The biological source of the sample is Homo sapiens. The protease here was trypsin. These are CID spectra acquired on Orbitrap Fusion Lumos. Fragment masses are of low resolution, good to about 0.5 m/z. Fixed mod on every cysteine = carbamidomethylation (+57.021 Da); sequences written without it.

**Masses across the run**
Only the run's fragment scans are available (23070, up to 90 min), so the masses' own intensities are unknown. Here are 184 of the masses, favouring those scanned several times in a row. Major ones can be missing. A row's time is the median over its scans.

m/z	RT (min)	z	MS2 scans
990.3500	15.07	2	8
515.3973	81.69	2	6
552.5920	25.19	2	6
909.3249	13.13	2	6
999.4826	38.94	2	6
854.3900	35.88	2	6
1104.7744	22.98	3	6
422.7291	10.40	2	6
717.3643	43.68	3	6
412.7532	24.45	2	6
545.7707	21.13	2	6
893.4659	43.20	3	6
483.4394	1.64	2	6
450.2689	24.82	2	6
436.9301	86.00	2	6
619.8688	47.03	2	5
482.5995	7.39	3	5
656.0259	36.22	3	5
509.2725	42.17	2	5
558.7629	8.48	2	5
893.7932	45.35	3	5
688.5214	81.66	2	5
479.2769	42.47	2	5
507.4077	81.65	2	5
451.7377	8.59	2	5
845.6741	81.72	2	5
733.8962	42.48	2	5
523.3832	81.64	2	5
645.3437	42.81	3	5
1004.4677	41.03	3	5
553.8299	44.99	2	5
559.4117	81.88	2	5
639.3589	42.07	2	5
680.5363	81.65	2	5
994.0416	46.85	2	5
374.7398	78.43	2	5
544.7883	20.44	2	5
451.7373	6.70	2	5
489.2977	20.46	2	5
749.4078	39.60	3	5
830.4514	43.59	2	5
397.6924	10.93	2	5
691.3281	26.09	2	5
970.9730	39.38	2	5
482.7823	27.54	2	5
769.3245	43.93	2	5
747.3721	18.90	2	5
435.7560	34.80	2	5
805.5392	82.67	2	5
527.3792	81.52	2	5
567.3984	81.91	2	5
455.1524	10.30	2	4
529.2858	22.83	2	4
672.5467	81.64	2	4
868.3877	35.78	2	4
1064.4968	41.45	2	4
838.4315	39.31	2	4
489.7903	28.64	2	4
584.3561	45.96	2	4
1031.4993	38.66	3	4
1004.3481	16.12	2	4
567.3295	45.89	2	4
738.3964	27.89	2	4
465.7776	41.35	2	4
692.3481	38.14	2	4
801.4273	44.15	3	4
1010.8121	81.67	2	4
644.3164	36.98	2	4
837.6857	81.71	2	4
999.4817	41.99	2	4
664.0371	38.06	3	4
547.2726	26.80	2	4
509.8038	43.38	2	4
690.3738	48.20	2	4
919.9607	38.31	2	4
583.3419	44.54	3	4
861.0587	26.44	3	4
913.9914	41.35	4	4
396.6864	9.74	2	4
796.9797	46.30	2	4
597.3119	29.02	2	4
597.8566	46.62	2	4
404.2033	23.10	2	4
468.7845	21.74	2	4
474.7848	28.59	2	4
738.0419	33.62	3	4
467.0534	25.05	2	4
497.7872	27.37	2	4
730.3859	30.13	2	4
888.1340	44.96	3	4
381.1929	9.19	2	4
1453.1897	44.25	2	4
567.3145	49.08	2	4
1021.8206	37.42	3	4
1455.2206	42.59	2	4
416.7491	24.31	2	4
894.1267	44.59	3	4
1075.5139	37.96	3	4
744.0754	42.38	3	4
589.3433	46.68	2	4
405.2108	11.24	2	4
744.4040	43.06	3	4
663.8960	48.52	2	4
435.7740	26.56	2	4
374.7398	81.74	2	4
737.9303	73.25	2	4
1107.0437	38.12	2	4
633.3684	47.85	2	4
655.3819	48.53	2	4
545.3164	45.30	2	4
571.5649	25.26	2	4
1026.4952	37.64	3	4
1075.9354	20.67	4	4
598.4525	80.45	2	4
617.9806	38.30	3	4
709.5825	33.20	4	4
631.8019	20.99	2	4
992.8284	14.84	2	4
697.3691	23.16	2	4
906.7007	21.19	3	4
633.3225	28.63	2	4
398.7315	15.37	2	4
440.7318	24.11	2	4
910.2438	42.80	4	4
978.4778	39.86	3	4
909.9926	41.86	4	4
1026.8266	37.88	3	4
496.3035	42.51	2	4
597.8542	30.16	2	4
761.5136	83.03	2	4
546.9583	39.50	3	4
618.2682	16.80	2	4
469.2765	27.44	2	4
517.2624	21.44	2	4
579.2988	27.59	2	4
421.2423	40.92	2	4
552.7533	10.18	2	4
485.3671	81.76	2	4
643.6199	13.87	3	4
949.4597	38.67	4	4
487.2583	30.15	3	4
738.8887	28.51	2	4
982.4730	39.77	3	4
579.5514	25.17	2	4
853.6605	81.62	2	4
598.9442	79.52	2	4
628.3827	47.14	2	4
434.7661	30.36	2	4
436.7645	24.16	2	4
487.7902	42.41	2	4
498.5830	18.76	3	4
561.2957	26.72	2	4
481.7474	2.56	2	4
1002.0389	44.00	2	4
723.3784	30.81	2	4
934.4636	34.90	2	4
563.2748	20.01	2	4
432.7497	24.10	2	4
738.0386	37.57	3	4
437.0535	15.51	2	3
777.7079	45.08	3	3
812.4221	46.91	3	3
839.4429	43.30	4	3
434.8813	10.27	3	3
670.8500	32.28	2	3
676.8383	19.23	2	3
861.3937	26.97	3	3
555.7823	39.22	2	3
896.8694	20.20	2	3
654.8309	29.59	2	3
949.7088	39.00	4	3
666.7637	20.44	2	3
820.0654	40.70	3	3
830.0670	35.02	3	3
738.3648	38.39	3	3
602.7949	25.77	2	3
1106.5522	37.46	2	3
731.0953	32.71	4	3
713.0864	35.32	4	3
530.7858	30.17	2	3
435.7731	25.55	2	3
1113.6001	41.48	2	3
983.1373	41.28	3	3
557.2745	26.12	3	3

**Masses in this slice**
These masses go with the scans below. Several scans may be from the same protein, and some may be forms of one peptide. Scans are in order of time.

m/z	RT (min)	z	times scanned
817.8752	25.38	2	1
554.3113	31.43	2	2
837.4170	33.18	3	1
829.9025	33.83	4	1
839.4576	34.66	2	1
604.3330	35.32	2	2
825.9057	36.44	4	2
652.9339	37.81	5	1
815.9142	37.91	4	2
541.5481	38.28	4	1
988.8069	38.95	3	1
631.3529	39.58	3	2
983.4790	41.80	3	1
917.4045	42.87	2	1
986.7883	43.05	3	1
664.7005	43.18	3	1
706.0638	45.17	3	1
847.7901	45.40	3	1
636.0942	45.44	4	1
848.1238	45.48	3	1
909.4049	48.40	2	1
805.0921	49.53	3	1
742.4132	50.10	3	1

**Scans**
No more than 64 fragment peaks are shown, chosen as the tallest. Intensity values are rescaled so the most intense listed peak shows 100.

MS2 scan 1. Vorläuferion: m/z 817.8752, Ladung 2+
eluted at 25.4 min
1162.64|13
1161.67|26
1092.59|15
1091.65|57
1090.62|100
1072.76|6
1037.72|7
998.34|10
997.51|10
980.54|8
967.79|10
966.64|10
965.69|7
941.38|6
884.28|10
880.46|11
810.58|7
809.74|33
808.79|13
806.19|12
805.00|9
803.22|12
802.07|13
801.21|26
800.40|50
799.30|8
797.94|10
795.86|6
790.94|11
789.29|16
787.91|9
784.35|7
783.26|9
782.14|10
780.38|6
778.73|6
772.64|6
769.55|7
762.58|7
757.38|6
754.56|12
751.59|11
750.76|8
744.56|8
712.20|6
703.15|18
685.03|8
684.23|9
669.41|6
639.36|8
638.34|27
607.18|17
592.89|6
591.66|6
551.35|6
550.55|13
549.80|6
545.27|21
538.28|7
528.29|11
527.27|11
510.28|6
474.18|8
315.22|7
Peaks accounted for: y5 = 551.35, y6 = 638.34, y8 = 880.46, y10 = 1090.62, y11 = 1161.67, y13²⁺ = 703.15, b4 = 474.18, b5 = 545.27, b9 = 997.51, b5-H2O = 527.27, b9-NH3 = 980.54, y6+i = 639.36, y10+i = 1091.65, y11+i = 1162.64
Top candidate: TENEAPIEISSDDSK (confidence 0.99)

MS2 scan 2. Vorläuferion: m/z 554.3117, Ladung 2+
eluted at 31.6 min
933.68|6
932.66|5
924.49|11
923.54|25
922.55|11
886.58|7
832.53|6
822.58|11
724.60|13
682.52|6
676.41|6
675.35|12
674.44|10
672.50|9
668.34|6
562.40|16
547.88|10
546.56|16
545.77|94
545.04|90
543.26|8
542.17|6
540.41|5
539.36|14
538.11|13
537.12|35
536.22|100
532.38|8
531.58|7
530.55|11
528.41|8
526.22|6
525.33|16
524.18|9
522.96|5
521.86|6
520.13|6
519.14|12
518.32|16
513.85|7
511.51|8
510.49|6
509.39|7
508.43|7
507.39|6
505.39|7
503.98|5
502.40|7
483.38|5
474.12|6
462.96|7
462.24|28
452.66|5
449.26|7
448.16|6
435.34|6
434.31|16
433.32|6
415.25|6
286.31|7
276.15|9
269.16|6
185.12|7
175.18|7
Peaks accounted for: y1 = 175.18, y2 = 276.15, y4 = 434.31, y5 = 562.40, y6 = 675.35, y7 = 822.58, y8 = 923.54, y8²⁺ = 462.24, b2 = 185.12, b3 = 286.31, b4 = 433.32, b6 = 674.44, b8 = 832.53, b9 = 933.68, b4-H2O = 415.25, b5-H2O = 528.41, prec-H2O²⁺ = 545.77, y6+i = 676.41, y8+i = 924.49
Top candidate: AITFLQSATR (confidence 0.99)

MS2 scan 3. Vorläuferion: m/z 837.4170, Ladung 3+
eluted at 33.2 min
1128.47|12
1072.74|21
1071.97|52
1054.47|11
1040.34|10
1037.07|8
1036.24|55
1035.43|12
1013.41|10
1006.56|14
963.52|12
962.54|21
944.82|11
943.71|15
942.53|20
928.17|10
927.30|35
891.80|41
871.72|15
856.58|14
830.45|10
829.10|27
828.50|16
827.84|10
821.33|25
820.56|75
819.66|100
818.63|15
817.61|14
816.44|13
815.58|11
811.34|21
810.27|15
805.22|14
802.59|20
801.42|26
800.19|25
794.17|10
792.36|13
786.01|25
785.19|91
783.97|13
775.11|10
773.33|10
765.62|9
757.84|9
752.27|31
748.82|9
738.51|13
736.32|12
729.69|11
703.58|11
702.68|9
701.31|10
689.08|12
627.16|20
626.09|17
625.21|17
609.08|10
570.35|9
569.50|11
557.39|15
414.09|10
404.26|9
Peaks accounted for: y3 = 404.26, y12²⁺ = 736.32, y13²⁺ = 785.19, y16²⁺ = 891.80, y17²⁺ = 927.30, y18²⁺ = 962.54, y19²⁺ = 1036.24, y20²⁺ = 1071.97, b11 = 942.53, b11+i = 943.71
Top candidate: VGVLAM[Oxidation]AAAAAPPPVKDCEIEPCK (confidence 0.99)

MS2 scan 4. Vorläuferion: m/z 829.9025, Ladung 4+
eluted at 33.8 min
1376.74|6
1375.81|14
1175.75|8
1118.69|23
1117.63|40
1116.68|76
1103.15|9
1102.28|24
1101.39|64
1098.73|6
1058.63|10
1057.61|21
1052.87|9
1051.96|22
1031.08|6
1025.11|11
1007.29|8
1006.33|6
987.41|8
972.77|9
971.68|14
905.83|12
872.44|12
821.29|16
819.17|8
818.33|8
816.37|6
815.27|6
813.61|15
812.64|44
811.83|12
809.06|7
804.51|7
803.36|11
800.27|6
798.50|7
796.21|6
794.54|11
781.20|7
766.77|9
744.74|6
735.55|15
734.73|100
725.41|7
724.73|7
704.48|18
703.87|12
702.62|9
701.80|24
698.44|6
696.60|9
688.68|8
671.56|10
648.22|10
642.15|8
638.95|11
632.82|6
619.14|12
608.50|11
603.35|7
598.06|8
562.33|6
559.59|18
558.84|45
Peaks accounted for: y5 = 603.35, y7 = 803.36, y10 = 1116.68, y10²⁺ = 558.84, y11²⁺ = 608.50, y12 = 1375.81, b10²⁺ = 598.06, b12²⁺ = 703.87, b17²⁺ = 971.68, b17³⁺ = 648.22, b19²⁺ = 1101.39, b19³⁺ = 734.73, b28³⁺ = 1057.61, b24³⁺ or b16-H2O²⁺ = 905.83, y7+i = 804.51, y10+i = 1117.63, y12+i = 1376.74
Top candidate: SHKENKVEEIPDSTM[Oxidation]SICVPSETVDEIVK (confidence 0.98)

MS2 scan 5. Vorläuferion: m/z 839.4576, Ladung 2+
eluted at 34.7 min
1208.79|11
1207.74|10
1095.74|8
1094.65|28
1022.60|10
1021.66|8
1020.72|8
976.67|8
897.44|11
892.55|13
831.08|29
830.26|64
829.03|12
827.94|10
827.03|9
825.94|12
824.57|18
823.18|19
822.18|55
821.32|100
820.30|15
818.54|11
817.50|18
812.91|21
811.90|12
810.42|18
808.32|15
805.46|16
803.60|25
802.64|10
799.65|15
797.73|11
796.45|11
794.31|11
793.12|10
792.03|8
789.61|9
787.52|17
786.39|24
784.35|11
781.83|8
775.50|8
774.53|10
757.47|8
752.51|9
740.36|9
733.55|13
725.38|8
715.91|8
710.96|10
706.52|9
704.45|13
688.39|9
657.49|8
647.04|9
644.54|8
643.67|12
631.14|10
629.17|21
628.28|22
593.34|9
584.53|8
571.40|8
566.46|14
Peaks accounted for: y5 = 593.34, y6 = 706.52, y8 = 892.55, y10 = 1094.65, y11 = 1207.74, b5 = 584.53, b7 = 786.39, y6-H2O = 688.39, b5-H2O = 566.46, b8-H2O = 897.44, prec-H2O²⁺ = 830.26, y10+i = 1095.74
Top candidate: ENVKISDEGIAYLVK (confidence 0.90)

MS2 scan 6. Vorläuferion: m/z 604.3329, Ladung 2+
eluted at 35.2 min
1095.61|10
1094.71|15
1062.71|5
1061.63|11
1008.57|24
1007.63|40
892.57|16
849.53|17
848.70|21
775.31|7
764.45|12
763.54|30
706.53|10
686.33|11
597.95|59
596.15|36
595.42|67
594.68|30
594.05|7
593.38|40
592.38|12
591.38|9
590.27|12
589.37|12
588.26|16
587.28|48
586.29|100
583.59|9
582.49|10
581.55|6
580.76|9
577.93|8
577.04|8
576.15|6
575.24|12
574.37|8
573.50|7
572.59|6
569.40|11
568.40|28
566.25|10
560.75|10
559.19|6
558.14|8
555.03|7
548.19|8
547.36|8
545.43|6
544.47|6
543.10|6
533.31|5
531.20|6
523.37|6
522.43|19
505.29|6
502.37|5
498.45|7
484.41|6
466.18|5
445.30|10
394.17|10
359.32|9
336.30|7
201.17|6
Compared with scan 5, the neutral mass is about 470.25 Da lighter. Recurring here: that scan's y5, y6, y8 and y10.
Peaks accounted for: y3 = 359.32, y4 = 522.43, y5 = 593.38, y6 = 706.53, y7 = 763.54, y8 = 892.57, y9 = 1007.63, y10 = 1094.71, b2 = 201.17, b4 = 445.30, b5 = 502.37, b7 = 686.33, b10 = 1061.63, y4-NH3 = 505.29, b5-H2O = 484.41, prec-H2O²⁺ = 595.42, y4+i = 523.37, y7+i = 764.45, y9+i = 1008.57, b10+i = 1062.71, y10+i = 1095.61
Top candidate: ISDEGIAYLVK (confidence 0.99)

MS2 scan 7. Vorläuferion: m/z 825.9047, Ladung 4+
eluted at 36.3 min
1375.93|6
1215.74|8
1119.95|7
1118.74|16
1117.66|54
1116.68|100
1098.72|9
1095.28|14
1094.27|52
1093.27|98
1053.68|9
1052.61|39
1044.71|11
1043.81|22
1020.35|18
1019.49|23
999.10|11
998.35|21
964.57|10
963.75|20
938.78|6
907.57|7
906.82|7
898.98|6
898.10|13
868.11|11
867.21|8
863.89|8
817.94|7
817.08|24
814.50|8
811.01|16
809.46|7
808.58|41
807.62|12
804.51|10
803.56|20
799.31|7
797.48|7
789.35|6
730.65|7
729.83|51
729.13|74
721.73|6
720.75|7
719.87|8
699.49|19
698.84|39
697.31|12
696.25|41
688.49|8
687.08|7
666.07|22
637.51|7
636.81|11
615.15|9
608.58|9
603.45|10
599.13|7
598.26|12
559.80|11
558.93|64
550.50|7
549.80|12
Relative to scan 4, this peptide measures about 15.99 Da lighter. The peaks in common include that scan's y5, y7, y10, y10²⁺, y11²⁺ and y12. Moved by the same mass, divided by the ion's charge: scan 4's b17²⁺ to 963.75, b19²⁺ to 1093.27, b19³⁺ to 729.13, b28³⁺ to 1052.61.
Peaks accounted for: y5 = 603.45, y7 = 803.56, y10 = 1116.68, y10²⁺ = 558.93, y11 = 1215.74, y11²⁺ = 608.58, y12 = 1375.93, y12²⁺ = 688.49, b17²⁺ = 963.75, b18²⁺ = 1043.81, b18³⁺ = 696.25, b19²⁺ = 1093.27, b19³⁺ = 729.13, b28³⁺ = 1052.61, y10-H2O = 1098.72, b16-H2O²⁺ = 898.10, y9 or b27³⁺ = 1019.49, y7+i = 804.51, y10+i = 1117.66
Top candidate: SHKENKVEEIPDSTMSICVPSETVDEIVK (confidence 0.90)

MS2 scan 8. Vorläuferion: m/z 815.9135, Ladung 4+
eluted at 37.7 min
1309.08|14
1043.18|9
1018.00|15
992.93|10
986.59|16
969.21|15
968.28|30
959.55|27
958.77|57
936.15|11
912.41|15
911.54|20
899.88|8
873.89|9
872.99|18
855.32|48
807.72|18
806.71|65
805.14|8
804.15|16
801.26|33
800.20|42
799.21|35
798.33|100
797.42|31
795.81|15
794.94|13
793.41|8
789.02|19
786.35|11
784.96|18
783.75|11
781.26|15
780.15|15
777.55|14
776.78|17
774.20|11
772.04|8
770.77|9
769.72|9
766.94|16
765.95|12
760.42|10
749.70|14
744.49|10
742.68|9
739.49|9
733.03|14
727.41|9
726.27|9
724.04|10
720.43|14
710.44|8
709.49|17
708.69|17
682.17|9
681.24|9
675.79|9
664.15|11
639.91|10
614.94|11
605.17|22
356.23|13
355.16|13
Peaks accounted for: y14²⁺ = 733.03, y15²⁺ = 797.42, y16²⁺ = 855.32, y17²⁺ = 911.54, y18²⁺ = 968.28, y19²⁺ = 1018.00, y24²⁺ = 1309.08, y24³⁺ = 872.99, y26³⁺ = 958.77, b9 = 986.59, b12²⁺ = 664.15, b13²⁺ = 720.43
Top candidate: SDGKPCPPFKIVILDEADSM[Oxidation]TSAAQAALRR (confidence 0.90)

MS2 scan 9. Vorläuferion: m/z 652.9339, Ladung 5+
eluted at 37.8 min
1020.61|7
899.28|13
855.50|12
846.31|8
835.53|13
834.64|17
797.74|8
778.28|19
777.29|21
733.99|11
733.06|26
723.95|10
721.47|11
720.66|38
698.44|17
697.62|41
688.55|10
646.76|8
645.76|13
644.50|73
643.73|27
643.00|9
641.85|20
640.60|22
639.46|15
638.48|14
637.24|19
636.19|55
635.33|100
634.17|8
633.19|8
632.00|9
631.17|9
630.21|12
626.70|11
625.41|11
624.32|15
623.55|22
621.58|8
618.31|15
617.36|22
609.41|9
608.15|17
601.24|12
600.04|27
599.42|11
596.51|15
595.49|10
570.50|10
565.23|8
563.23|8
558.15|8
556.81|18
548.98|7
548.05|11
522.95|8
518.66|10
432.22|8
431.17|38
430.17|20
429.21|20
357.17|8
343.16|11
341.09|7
Peaks accounted for: y10²⁺ = 522.95, y11²⁺ = 596.51, y13²⁺ = 697.62, y14²⁺ = 733.06, b10²⁺ = 558.15, b13²⁺ = 720.66, b15²⁺ = 834.64, b16²⁺ = 899.28
Top candidate: SDGKPCPPFKIVILDEADSM[Oxidation]TSAAQAALRR (confidence 0.90)

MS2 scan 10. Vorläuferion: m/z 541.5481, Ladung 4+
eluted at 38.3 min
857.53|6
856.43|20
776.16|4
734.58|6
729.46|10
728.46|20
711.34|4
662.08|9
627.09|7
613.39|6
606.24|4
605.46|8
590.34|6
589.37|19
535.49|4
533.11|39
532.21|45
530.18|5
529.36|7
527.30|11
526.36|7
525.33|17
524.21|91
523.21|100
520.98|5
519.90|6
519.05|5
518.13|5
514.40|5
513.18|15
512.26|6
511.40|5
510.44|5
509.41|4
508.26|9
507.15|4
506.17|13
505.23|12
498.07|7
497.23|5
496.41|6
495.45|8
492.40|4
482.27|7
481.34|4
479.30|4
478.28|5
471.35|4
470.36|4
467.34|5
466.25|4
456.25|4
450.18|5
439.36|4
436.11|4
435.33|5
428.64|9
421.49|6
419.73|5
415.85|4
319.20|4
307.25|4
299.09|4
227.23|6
Peaks accounted for: y3 = 450.18, y4 = 613.39, y5 = 728.46, b5 = 589.37, b9²⁺ = 505.23, b11²⁺ = 605.46, b12²⁺ = 662.08, b5+i = 590.34, y5+i = 729.46
Top candidate: DRVFAPPKPSNILDYFRK (confidence 0.99)

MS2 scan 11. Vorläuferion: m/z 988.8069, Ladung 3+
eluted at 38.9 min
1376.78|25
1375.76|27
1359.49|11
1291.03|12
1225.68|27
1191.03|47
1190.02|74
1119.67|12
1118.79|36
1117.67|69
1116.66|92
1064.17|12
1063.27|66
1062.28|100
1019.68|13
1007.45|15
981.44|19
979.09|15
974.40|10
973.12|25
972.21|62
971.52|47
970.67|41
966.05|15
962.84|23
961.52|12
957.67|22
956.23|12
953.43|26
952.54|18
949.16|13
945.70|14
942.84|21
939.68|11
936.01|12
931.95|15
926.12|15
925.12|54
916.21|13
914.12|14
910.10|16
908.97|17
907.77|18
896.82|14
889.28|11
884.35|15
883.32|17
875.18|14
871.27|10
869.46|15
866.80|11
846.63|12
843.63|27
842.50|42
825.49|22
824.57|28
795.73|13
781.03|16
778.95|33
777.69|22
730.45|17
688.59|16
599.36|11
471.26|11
Relative to scan 4, this peptide measures about 352.18 Da lighter. Shared peaks include that scan's y10 and y12. Moved by the same mass, divided by the ion's charge: scan 4's b17²⁺ to 795.73 (b14²⁺ here), b19²⁺ to 925.12 (b16²⁺ here).
Peaks accounted for: y9 = 1019.68, y10 = 1116.66, y12 = 1375.76, y12²⁺ = 688.59, y17²⁺ = 956.23, y19²⁺ = 1062.28, b4 = 471.26, b7 = 842.50, b8 = 939.68, b14²⁺ = 795.73, b16²⁺ = 925.12, b7-H2O = 824.57, b11-NH3 = 1225.68, b16-H2O²⁺ = 916.21, b7+i = 843.63, y10+i = 1117.67, y12+i = 1376.78
Top candidate: ENKVEEIPDSTM[Oxidation]SICVPSETVDEIVK (confidence 0.90)

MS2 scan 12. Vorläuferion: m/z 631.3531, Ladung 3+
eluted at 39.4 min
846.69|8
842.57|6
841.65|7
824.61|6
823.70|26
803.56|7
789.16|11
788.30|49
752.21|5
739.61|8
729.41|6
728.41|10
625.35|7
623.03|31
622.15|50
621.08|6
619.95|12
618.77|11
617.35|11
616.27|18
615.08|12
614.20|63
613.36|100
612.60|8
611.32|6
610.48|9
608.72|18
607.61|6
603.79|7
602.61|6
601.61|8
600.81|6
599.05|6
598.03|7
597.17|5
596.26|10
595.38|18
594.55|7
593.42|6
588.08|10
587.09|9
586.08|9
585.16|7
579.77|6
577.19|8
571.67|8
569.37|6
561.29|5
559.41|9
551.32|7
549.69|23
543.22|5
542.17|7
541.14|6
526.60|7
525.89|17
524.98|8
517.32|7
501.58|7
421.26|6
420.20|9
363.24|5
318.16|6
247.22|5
Compared with scan 10, this peptide measures about 271.13 Da lighter. The peaks in common include that scan's y4 and y5. Shifted by that mass: that scan's b5 to 318.16 (b3 here).
Peaks accounted for: y4 = 613.36, y5 = 728.41, y12²⁺ = 739.61, y13²⁺ = 788.30, y14²⁺ = 823.70, y14³⁺ = 549.69, b2 = 247.22, b3 = 318.16, y4-H2O = 595.38, y13³⁺ or y8-H2O²⁺ = 525.89, y5+i = 729.41
Top candidate: VFAPPKPSNILDYFRK (confidence 0.90)

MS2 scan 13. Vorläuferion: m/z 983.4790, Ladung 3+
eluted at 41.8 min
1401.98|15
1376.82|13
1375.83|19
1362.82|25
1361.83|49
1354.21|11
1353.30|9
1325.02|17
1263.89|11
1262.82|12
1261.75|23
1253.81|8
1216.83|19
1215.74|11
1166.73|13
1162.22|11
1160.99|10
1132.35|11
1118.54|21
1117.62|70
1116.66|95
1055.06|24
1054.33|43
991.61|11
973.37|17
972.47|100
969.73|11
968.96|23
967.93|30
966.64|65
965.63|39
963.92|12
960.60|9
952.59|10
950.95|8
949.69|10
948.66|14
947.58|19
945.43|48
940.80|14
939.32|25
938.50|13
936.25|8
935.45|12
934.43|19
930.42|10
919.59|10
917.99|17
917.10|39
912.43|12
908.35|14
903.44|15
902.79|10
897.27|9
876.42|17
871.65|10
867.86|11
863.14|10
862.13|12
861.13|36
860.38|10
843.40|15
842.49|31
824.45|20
Compared with scan 11, the neutral mass is about 15.98 Da lighter. Recurring here: that scan's b7, y10 and y12. Shifted by that mass, divided by the ion's charge: scan 11's b16²⁺ to 917.10, y19²⁺ to 1054.33.
Peaks accounted for: y10 = 1116.66, y11 = 1215.74, y12 = 1375.83, y19²⁺ = 1054.33, y24²⁺ = 1353.30, b7 = 842.49, b16²⁺ = 917.10, b17²⁺ = 965.63, b7-H2O = 824.45, b7+i = 843.40, y10+i = 1117.62, y12+i = 1376.82
Top candidate: ENKVEEIPDSTMSICVPSETVDEIVK (confidence 0.90)

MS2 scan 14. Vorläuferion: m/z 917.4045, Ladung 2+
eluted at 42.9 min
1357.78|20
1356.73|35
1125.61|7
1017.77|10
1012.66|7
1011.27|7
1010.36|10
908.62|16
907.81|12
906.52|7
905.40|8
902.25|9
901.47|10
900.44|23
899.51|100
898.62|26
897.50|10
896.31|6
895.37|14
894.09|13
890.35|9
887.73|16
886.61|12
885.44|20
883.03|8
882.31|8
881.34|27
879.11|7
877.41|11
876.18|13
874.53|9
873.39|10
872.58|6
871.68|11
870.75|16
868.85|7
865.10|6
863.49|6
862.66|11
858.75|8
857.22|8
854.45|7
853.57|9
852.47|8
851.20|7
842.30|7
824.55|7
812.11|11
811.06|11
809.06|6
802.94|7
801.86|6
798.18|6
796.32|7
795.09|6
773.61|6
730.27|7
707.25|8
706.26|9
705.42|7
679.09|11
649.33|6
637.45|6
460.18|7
Peaks accounted for: y7 = 870.75, y8 = 1017.77, y11 = 1356.73, y11²⁺ = 679.09, y7-NH3 = 853.57, prec-H2O²⁺ = 908.62, y7+i = 871.68, y11+i = 1357.78
Top candidate: DCTTPLEM[Oxidation]FSNVEFK (confidence 0.60)

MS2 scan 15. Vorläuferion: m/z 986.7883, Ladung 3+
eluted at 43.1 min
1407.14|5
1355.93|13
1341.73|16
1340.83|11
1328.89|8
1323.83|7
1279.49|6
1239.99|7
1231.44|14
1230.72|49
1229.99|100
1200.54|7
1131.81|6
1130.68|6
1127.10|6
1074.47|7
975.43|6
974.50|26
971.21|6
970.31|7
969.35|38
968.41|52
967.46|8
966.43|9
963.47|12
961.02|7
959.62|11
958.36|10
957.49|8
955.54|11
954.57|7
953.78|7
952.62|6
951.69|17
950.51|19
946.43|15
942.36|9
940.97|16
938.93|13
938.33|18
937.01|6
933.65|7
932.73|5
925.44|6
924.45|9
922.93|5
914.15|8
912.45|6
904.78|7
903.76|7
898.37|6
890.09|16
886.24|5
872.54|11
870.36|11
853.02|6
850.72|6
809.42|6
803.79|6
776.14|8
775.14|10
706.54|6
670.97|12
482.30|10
Peaks accounted for: y7 = 870.36, y9 = 1130.68, y11 = 1340.83, y11²⁺ = 670.97, y18²⁺ = 1074.47, y21²⁺ = 1229.99, b9 = 898.37, b5-H2O = 482.30
Top candidate: SPESVPVDSN[Deamidated]KDCTTPLEMFSNVEFK (confidence 0.25); alternatively SPESVPVDSNKDCTTPLEMFSNVEFK picked at isotope +1 (confidence 0.20); alternatively SPESVPVDSNKDCTTPLEMFSN[Deamidated]VEFK (confidence 0.10)
Deamidation and a 13C precursor both add about 1 Da.

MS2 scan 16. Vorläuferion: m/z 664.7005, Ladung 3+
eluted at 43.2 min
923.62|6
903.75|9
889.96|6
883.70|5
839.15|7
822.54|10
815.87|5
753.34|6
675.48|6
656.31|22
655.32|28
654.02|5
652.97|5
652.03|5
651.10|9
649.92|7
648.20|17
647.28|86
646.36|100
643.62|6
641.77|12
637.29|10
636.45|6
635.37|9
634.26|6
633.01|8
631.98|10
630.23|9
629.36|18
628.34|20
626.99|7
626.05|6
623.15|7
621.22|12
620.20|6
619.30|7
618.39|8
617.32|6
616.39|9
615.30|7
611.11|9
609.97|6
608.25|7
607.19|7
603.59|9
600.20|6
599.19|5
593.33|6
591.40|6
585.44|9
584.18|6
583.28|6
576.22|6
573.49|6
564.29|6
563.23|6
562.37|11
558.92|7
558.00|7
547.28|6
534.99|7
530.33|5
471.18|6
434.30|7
Against scan 2, this peptide measures about 884.47 Da heavier. The peaks in common include scan 2's y4, y5, y6, y7 and y8.
Peaks accounted for: y4 = 434.30, y5 = 562.37, y6 = 675.48, y7 = 822.54, y8 = 923.62, y16²⁺ = 903.75, y17³⁺ = 631.98
Top candidate: VSEGDLRKAITFLQSATR (confidence 0.90)

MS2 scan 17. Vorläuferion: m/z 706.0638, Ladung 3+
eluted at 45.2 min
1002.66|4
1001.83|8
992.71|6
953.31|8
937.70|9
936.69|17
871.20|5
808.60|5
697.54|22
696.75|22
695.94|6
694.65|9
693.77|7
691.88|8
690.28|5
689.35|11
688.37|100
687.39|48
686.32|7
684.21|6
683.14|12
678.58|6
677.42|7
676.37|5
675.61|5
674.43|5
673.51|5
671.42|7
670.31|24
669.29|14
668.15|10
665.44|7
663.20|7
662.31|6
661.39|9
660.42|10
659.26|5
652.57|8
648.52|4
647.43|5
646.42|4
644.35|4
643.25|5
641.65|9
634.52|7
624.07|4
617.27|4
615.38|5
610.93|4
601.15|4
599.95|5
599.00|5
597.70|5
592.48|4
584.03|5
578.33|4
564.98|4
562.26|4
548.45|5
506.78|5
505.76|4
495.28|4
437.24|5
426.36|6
Peaks accounted for: no ion series assigned
Top candidate: no confident match

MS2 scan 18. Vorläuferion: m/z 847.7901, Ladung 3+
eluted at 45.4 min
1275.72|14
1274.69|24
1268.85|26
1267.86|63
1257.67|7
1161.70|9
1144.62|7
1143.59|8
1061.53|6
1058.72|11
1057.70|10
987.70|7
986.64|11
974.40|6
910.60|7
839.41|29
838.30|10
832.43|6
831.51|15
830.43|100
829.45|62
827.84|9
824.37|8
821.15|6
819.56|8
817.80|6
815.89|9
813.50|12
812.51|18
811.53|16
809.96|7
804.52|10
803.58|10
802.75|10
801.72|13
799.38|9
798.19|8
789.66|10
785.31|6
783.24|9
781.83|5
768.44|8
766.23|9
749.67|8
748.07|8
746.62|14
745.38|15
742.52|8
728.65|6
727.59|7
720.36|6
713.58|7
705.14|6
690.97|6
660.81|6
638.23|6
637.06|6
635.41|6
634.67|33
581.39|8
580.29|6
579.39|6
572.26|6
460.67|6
Peaks accounted for: y8 = 986.64, y9 = 1057.70, y11 = 1267.86, y11²⁺ = 634.67, y12²⁺ = 690.97, b6 = 745.38, b10 = 1161.70, b10²⁺ = 581.39, b11 = 1274.69, b10-H2O = 1143.59, b11-NH3 = 1257.67, a7 = 830.43, y14²⁺ or b21³⁺ = 799.38, y8+i = 987.70, y11+i = 1268.85, b11+i = 1275.72
Top candidate: CRDVVDLSESLPLAEELNLLKK (confidence 0.90)

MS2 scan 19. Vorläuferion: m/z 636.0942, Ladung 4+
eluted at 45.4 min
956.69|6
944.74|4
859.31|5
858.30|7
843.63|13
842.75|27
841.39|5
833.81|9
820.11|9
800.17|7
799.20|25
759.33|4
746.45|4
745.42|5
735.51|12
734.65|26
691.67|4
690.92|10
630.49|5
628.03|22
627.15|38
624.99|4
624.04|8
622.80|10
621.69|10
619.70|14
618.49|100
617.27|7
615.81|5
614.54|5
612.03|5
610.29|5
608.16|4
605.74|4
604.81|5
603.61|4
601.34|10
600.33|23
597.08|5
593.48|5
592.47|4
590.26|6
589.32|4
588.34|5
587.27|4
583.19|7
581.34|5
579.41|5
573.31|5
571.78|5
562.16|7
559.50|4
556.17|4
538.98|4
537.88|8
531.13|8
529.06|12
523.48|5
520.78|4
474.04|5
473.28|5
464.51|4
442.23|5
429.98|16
Peaks accounted for: y12²⁺ = 690.92, y13²⁺ = 734.65, b4 = 531.13, b6 = 745.42, b7²⁺ = 429.98, y14²⁺ or b21³⁺ = 799.20, y15²⁺ or b15²⁺ = 842.75
Top candidate: CRDVVDLSESLPLAEELNLLKK (confidence 0.90)

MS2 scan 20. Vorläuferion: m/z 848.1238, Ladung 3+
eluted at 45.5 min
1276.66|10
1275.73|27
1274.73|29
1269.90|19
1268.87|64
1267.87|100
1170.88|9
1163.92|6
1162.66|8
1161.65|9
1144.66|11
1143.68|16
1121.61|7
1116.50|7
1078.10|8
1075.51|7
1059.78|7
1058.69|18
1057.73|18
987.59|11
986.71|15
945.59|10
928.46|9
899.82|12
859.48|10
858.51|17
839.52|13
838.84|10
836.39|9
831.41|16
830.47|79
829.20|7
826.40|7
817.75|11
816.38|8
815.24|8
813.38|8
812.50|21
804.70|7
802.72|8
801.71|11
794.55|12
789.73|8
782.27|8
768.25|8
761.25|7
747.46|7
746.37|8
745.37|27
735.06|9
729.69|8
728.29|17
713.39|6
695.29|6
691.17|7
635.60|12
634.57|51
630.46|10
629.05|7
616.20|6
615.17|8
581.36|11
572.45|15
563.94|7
Peaks accounted for: y8 = 986.71, y9 = 1057.73, y10 = 1170.88, y11 = 1267.87, y11²⁺ = 634.57, y12²⁺ = 691.17, b5 = 630.46, b6 = 745.37, b7 = 858.51, b8 = 945.59, b10 = 1161.65, b10²⁺ = 581.36, b11 = 1274.73, b10-H2O = 1143.68, a7 = 830.47, b6+i = 746.37, b7+i = 859.48, y8+i = 987.59, b10-H2O+i = 1144.66, b10+i = 1162.66, y11+i = 1268.87, b11+i = 1275.73
Top candidate: CRDVVDLSESLPLAEELNLLKK picked at isotope +1 (confidence 0.55); alternatively CRDVVDLSESLPLAEELN[Deamidated]LLKK (confidence 0.25)
Deamidation and a 13C precursor both add about 1 Da.

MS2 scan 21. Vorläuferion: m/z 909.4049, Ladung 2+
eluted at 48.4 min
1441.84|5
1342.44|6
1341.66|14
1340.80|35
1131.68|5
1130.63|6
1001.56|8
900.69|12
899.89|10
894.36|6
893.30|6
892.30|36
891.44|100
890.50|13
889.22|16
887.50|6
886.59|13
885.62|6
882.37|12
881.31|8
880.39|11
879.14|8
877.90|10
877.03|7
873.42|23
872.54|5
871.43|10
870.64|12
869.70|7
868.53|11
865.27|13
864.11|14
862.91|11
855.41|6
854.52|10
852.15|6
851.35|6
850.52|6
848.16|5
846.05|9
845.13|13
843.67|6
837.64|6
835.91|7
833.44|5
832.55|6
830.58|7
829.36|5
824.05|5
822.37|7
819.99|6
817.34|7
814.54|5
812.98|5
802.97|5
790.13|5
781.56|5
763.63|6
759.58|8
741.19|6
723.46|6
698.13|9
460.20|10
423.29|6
Peaks accounted for: y3 = 423.29, y6 = 723.46, y7 = 870.64, y8 = 1001.56, y9 = 1130.63, y11 = 1340.80, y12 = 1441.84, b7 = 817.34, b4-H2O = 460.20, prec-H2O²⁺ = 900.69, y9+i = 1131.68, y11+i = 1341.66
Top candidate: DCTTPLEMFSNVEFK (confidence 0.90)

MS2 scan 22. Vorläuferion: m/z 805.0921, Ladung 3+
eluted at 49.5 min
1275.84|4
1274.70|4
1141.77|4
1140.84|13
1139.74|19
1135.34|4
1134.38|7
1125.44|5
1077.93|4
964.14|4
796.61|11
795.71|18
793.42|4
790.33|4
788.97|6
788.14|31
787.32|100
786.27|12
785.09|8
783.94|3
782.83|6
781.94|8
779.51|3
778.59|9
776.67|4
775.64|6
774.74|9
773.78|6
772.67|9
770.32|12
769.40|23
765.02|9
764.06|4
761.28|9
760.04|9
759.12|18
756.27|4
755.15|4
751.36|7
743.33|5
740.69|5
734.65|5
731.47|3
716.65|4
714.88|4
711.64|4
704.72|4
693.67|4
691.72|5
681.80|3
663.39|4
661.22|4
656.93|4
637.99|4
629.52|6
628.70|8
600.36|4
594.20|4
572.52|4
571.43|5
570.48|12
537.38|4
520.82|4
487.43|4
Against scan 18, the neutral mass is about 128.09 Da lighter. Recurring here: that scan's b11. Moved by the same mass, divided by the ion's charge: that scan's y11 to 1139.74 (y10 here), y11²⁺ to 570.48 (y10²⁺ here).
Peaks accounted for: y4 = 487.43, y5 = 600.36, y10 = 1139.74, y10²⁺ = 570.48, b11 = 1274.70, b11²⁺ = 637.99, b17²⁺ = 964.14, b14-H2O²⁺ or y14-H2O²⁺ = 769.40, y14²⁺ or b14²⁺ = 778.59, y10+i = 1140.84
Top candidate: CRDVVDLSESLPLAEELNLLK (confidence 0.90)

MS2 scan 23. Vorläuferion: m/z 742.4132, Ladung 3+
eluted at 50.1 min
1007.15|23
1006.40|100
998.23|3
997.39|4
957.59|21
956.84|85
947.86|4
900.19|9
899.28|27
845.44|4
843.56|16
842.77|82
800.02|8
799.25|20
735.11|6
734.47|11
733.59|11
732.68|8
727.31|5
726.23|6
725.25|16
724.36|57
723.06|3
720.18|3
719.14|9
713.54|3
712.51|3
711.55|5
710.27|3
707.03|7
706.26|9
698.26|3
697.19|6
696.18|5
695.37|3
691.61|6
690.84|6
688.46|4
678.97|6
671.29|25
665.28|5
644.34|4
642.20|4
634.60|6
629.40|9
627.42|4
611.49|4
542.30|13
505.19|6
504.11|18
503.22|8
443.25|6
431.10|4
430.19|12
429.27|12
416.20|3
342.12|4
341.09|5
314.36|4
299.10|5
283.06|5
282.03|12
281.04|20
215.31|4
Compared with scan 18, this peptide measures about 316.13 Da lighter. The peaks in common include scan 18's y11²⁺. Shifted by that mass: scan 18's b6 to 429.27 (b4 here), b10 to 845.44 (b8 here).
Peaks accounted for: y11²⁺ = 634.60, y14²⁺ = 799.25, y15²⁺ = 842.77, y16²⁺ = 899.28, y17²⁺ = 956.84, y18²⁺ = 1006.40, y18³⁺ = 671.29, b3 = 314.36, b4 = 429.27, b5 = 542.30, b6 = 629.40, b8 = 845.44, y6-NH3 = 711.55
Top candidate: DVVDLSESLPLAEELNLLKK (confidence 0.90)

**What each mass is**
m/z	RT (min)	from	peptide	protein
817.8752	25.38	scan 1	TENEAPIEISSDDSK	ATAD5
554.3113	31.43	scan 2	AITFLQSATR	RFC4
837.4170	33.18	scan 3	VGVLAM[Oxidation]AAAAAPPPVKDCEIEPCK	ATAD5
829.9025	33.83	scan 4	SHKENKVEEIPDSTM[Oxidation]SICVPSETVDEIVK	ATAD5
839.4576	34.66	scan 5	ENVKISDEGIAYLVK	RFC4
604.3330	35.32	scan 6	ISDEGIAYLVK	RFC4
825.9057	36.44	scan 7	SHKENKVEEIPDSTMSICVPSETVDEIVK	ATAD5
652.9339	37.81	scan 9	SDGKPCPPFKIVILDEADSM[Oxidation]TSAAQAALRR	RFC4
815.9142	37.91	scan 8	SDGKPCPPFKIVILDEADSM[Oxidation]TSAAQAALRR	RFC4
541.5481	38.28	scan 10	DRVFAPPKPSNILDYFRK	ATAD5
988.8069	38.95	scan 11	ENKVEEIPDSTM[Oxidation]SICVPSETVDEIVK	ATAD5
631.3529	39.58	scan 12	VFAPPKPSNILDYFRK	ATAD5
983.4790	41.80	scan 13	ENKVEEIPDSTMSICVPSETVDEIVK	ATAD5
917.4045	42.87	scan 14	DCTTPLEM[Oxidation]FSNVEFK (uncertain)	ATAD5, if the peptide is right
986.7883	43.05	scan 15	SPESVPVDSN[Deamidated]KDCTTPLEMFSNVEFK (only a guess)	ATAD5, if the peptide is right
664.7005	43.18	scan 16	VSEGDLRKAITFLQSATR	RFC4
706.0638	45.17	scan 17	no label	-
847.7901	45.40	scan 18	CRDVVDLSESLPLAEELNLLKK	ATAD5
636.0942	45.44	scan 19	CRDVVDLSESLPLAEELNLLKK	ATAD5
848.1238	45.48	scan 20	CRDVVDLSESLPLAEELNLLKK picked at isotope +1 (uncertain)	ATAD5, if the peptide is right
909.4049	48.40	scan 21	DCTTPLEMFSNVEFK	ATAD5
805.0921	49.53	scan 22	CRDVVDLSESLPLAEELNLLK	ATAD5
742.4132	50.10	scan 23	DVVDLSESLPLAEELNLLKK	ATAD5

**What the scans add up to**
- Scans 1, 3, 4, 7, 10, 11, 12, 13, 18, 19, 21, 22 and 23: 10 peptides of ATPase family AAA domain-containing protein 5 (ATAD5, Q96QE3). These scans cover residues 2-25, 51-68, 97-111, 128-142, 210-231 and 273-301 of its 1844 residues. Scans 14, 15 and 20 may belong here too.
- Scans 2, 5, 6, 8, 9 and 16: 5 peptides of Replication factor C subunit 4 (RFC4, P35249). These scans cover residues 136-165 and 218-250 of its 363 residues.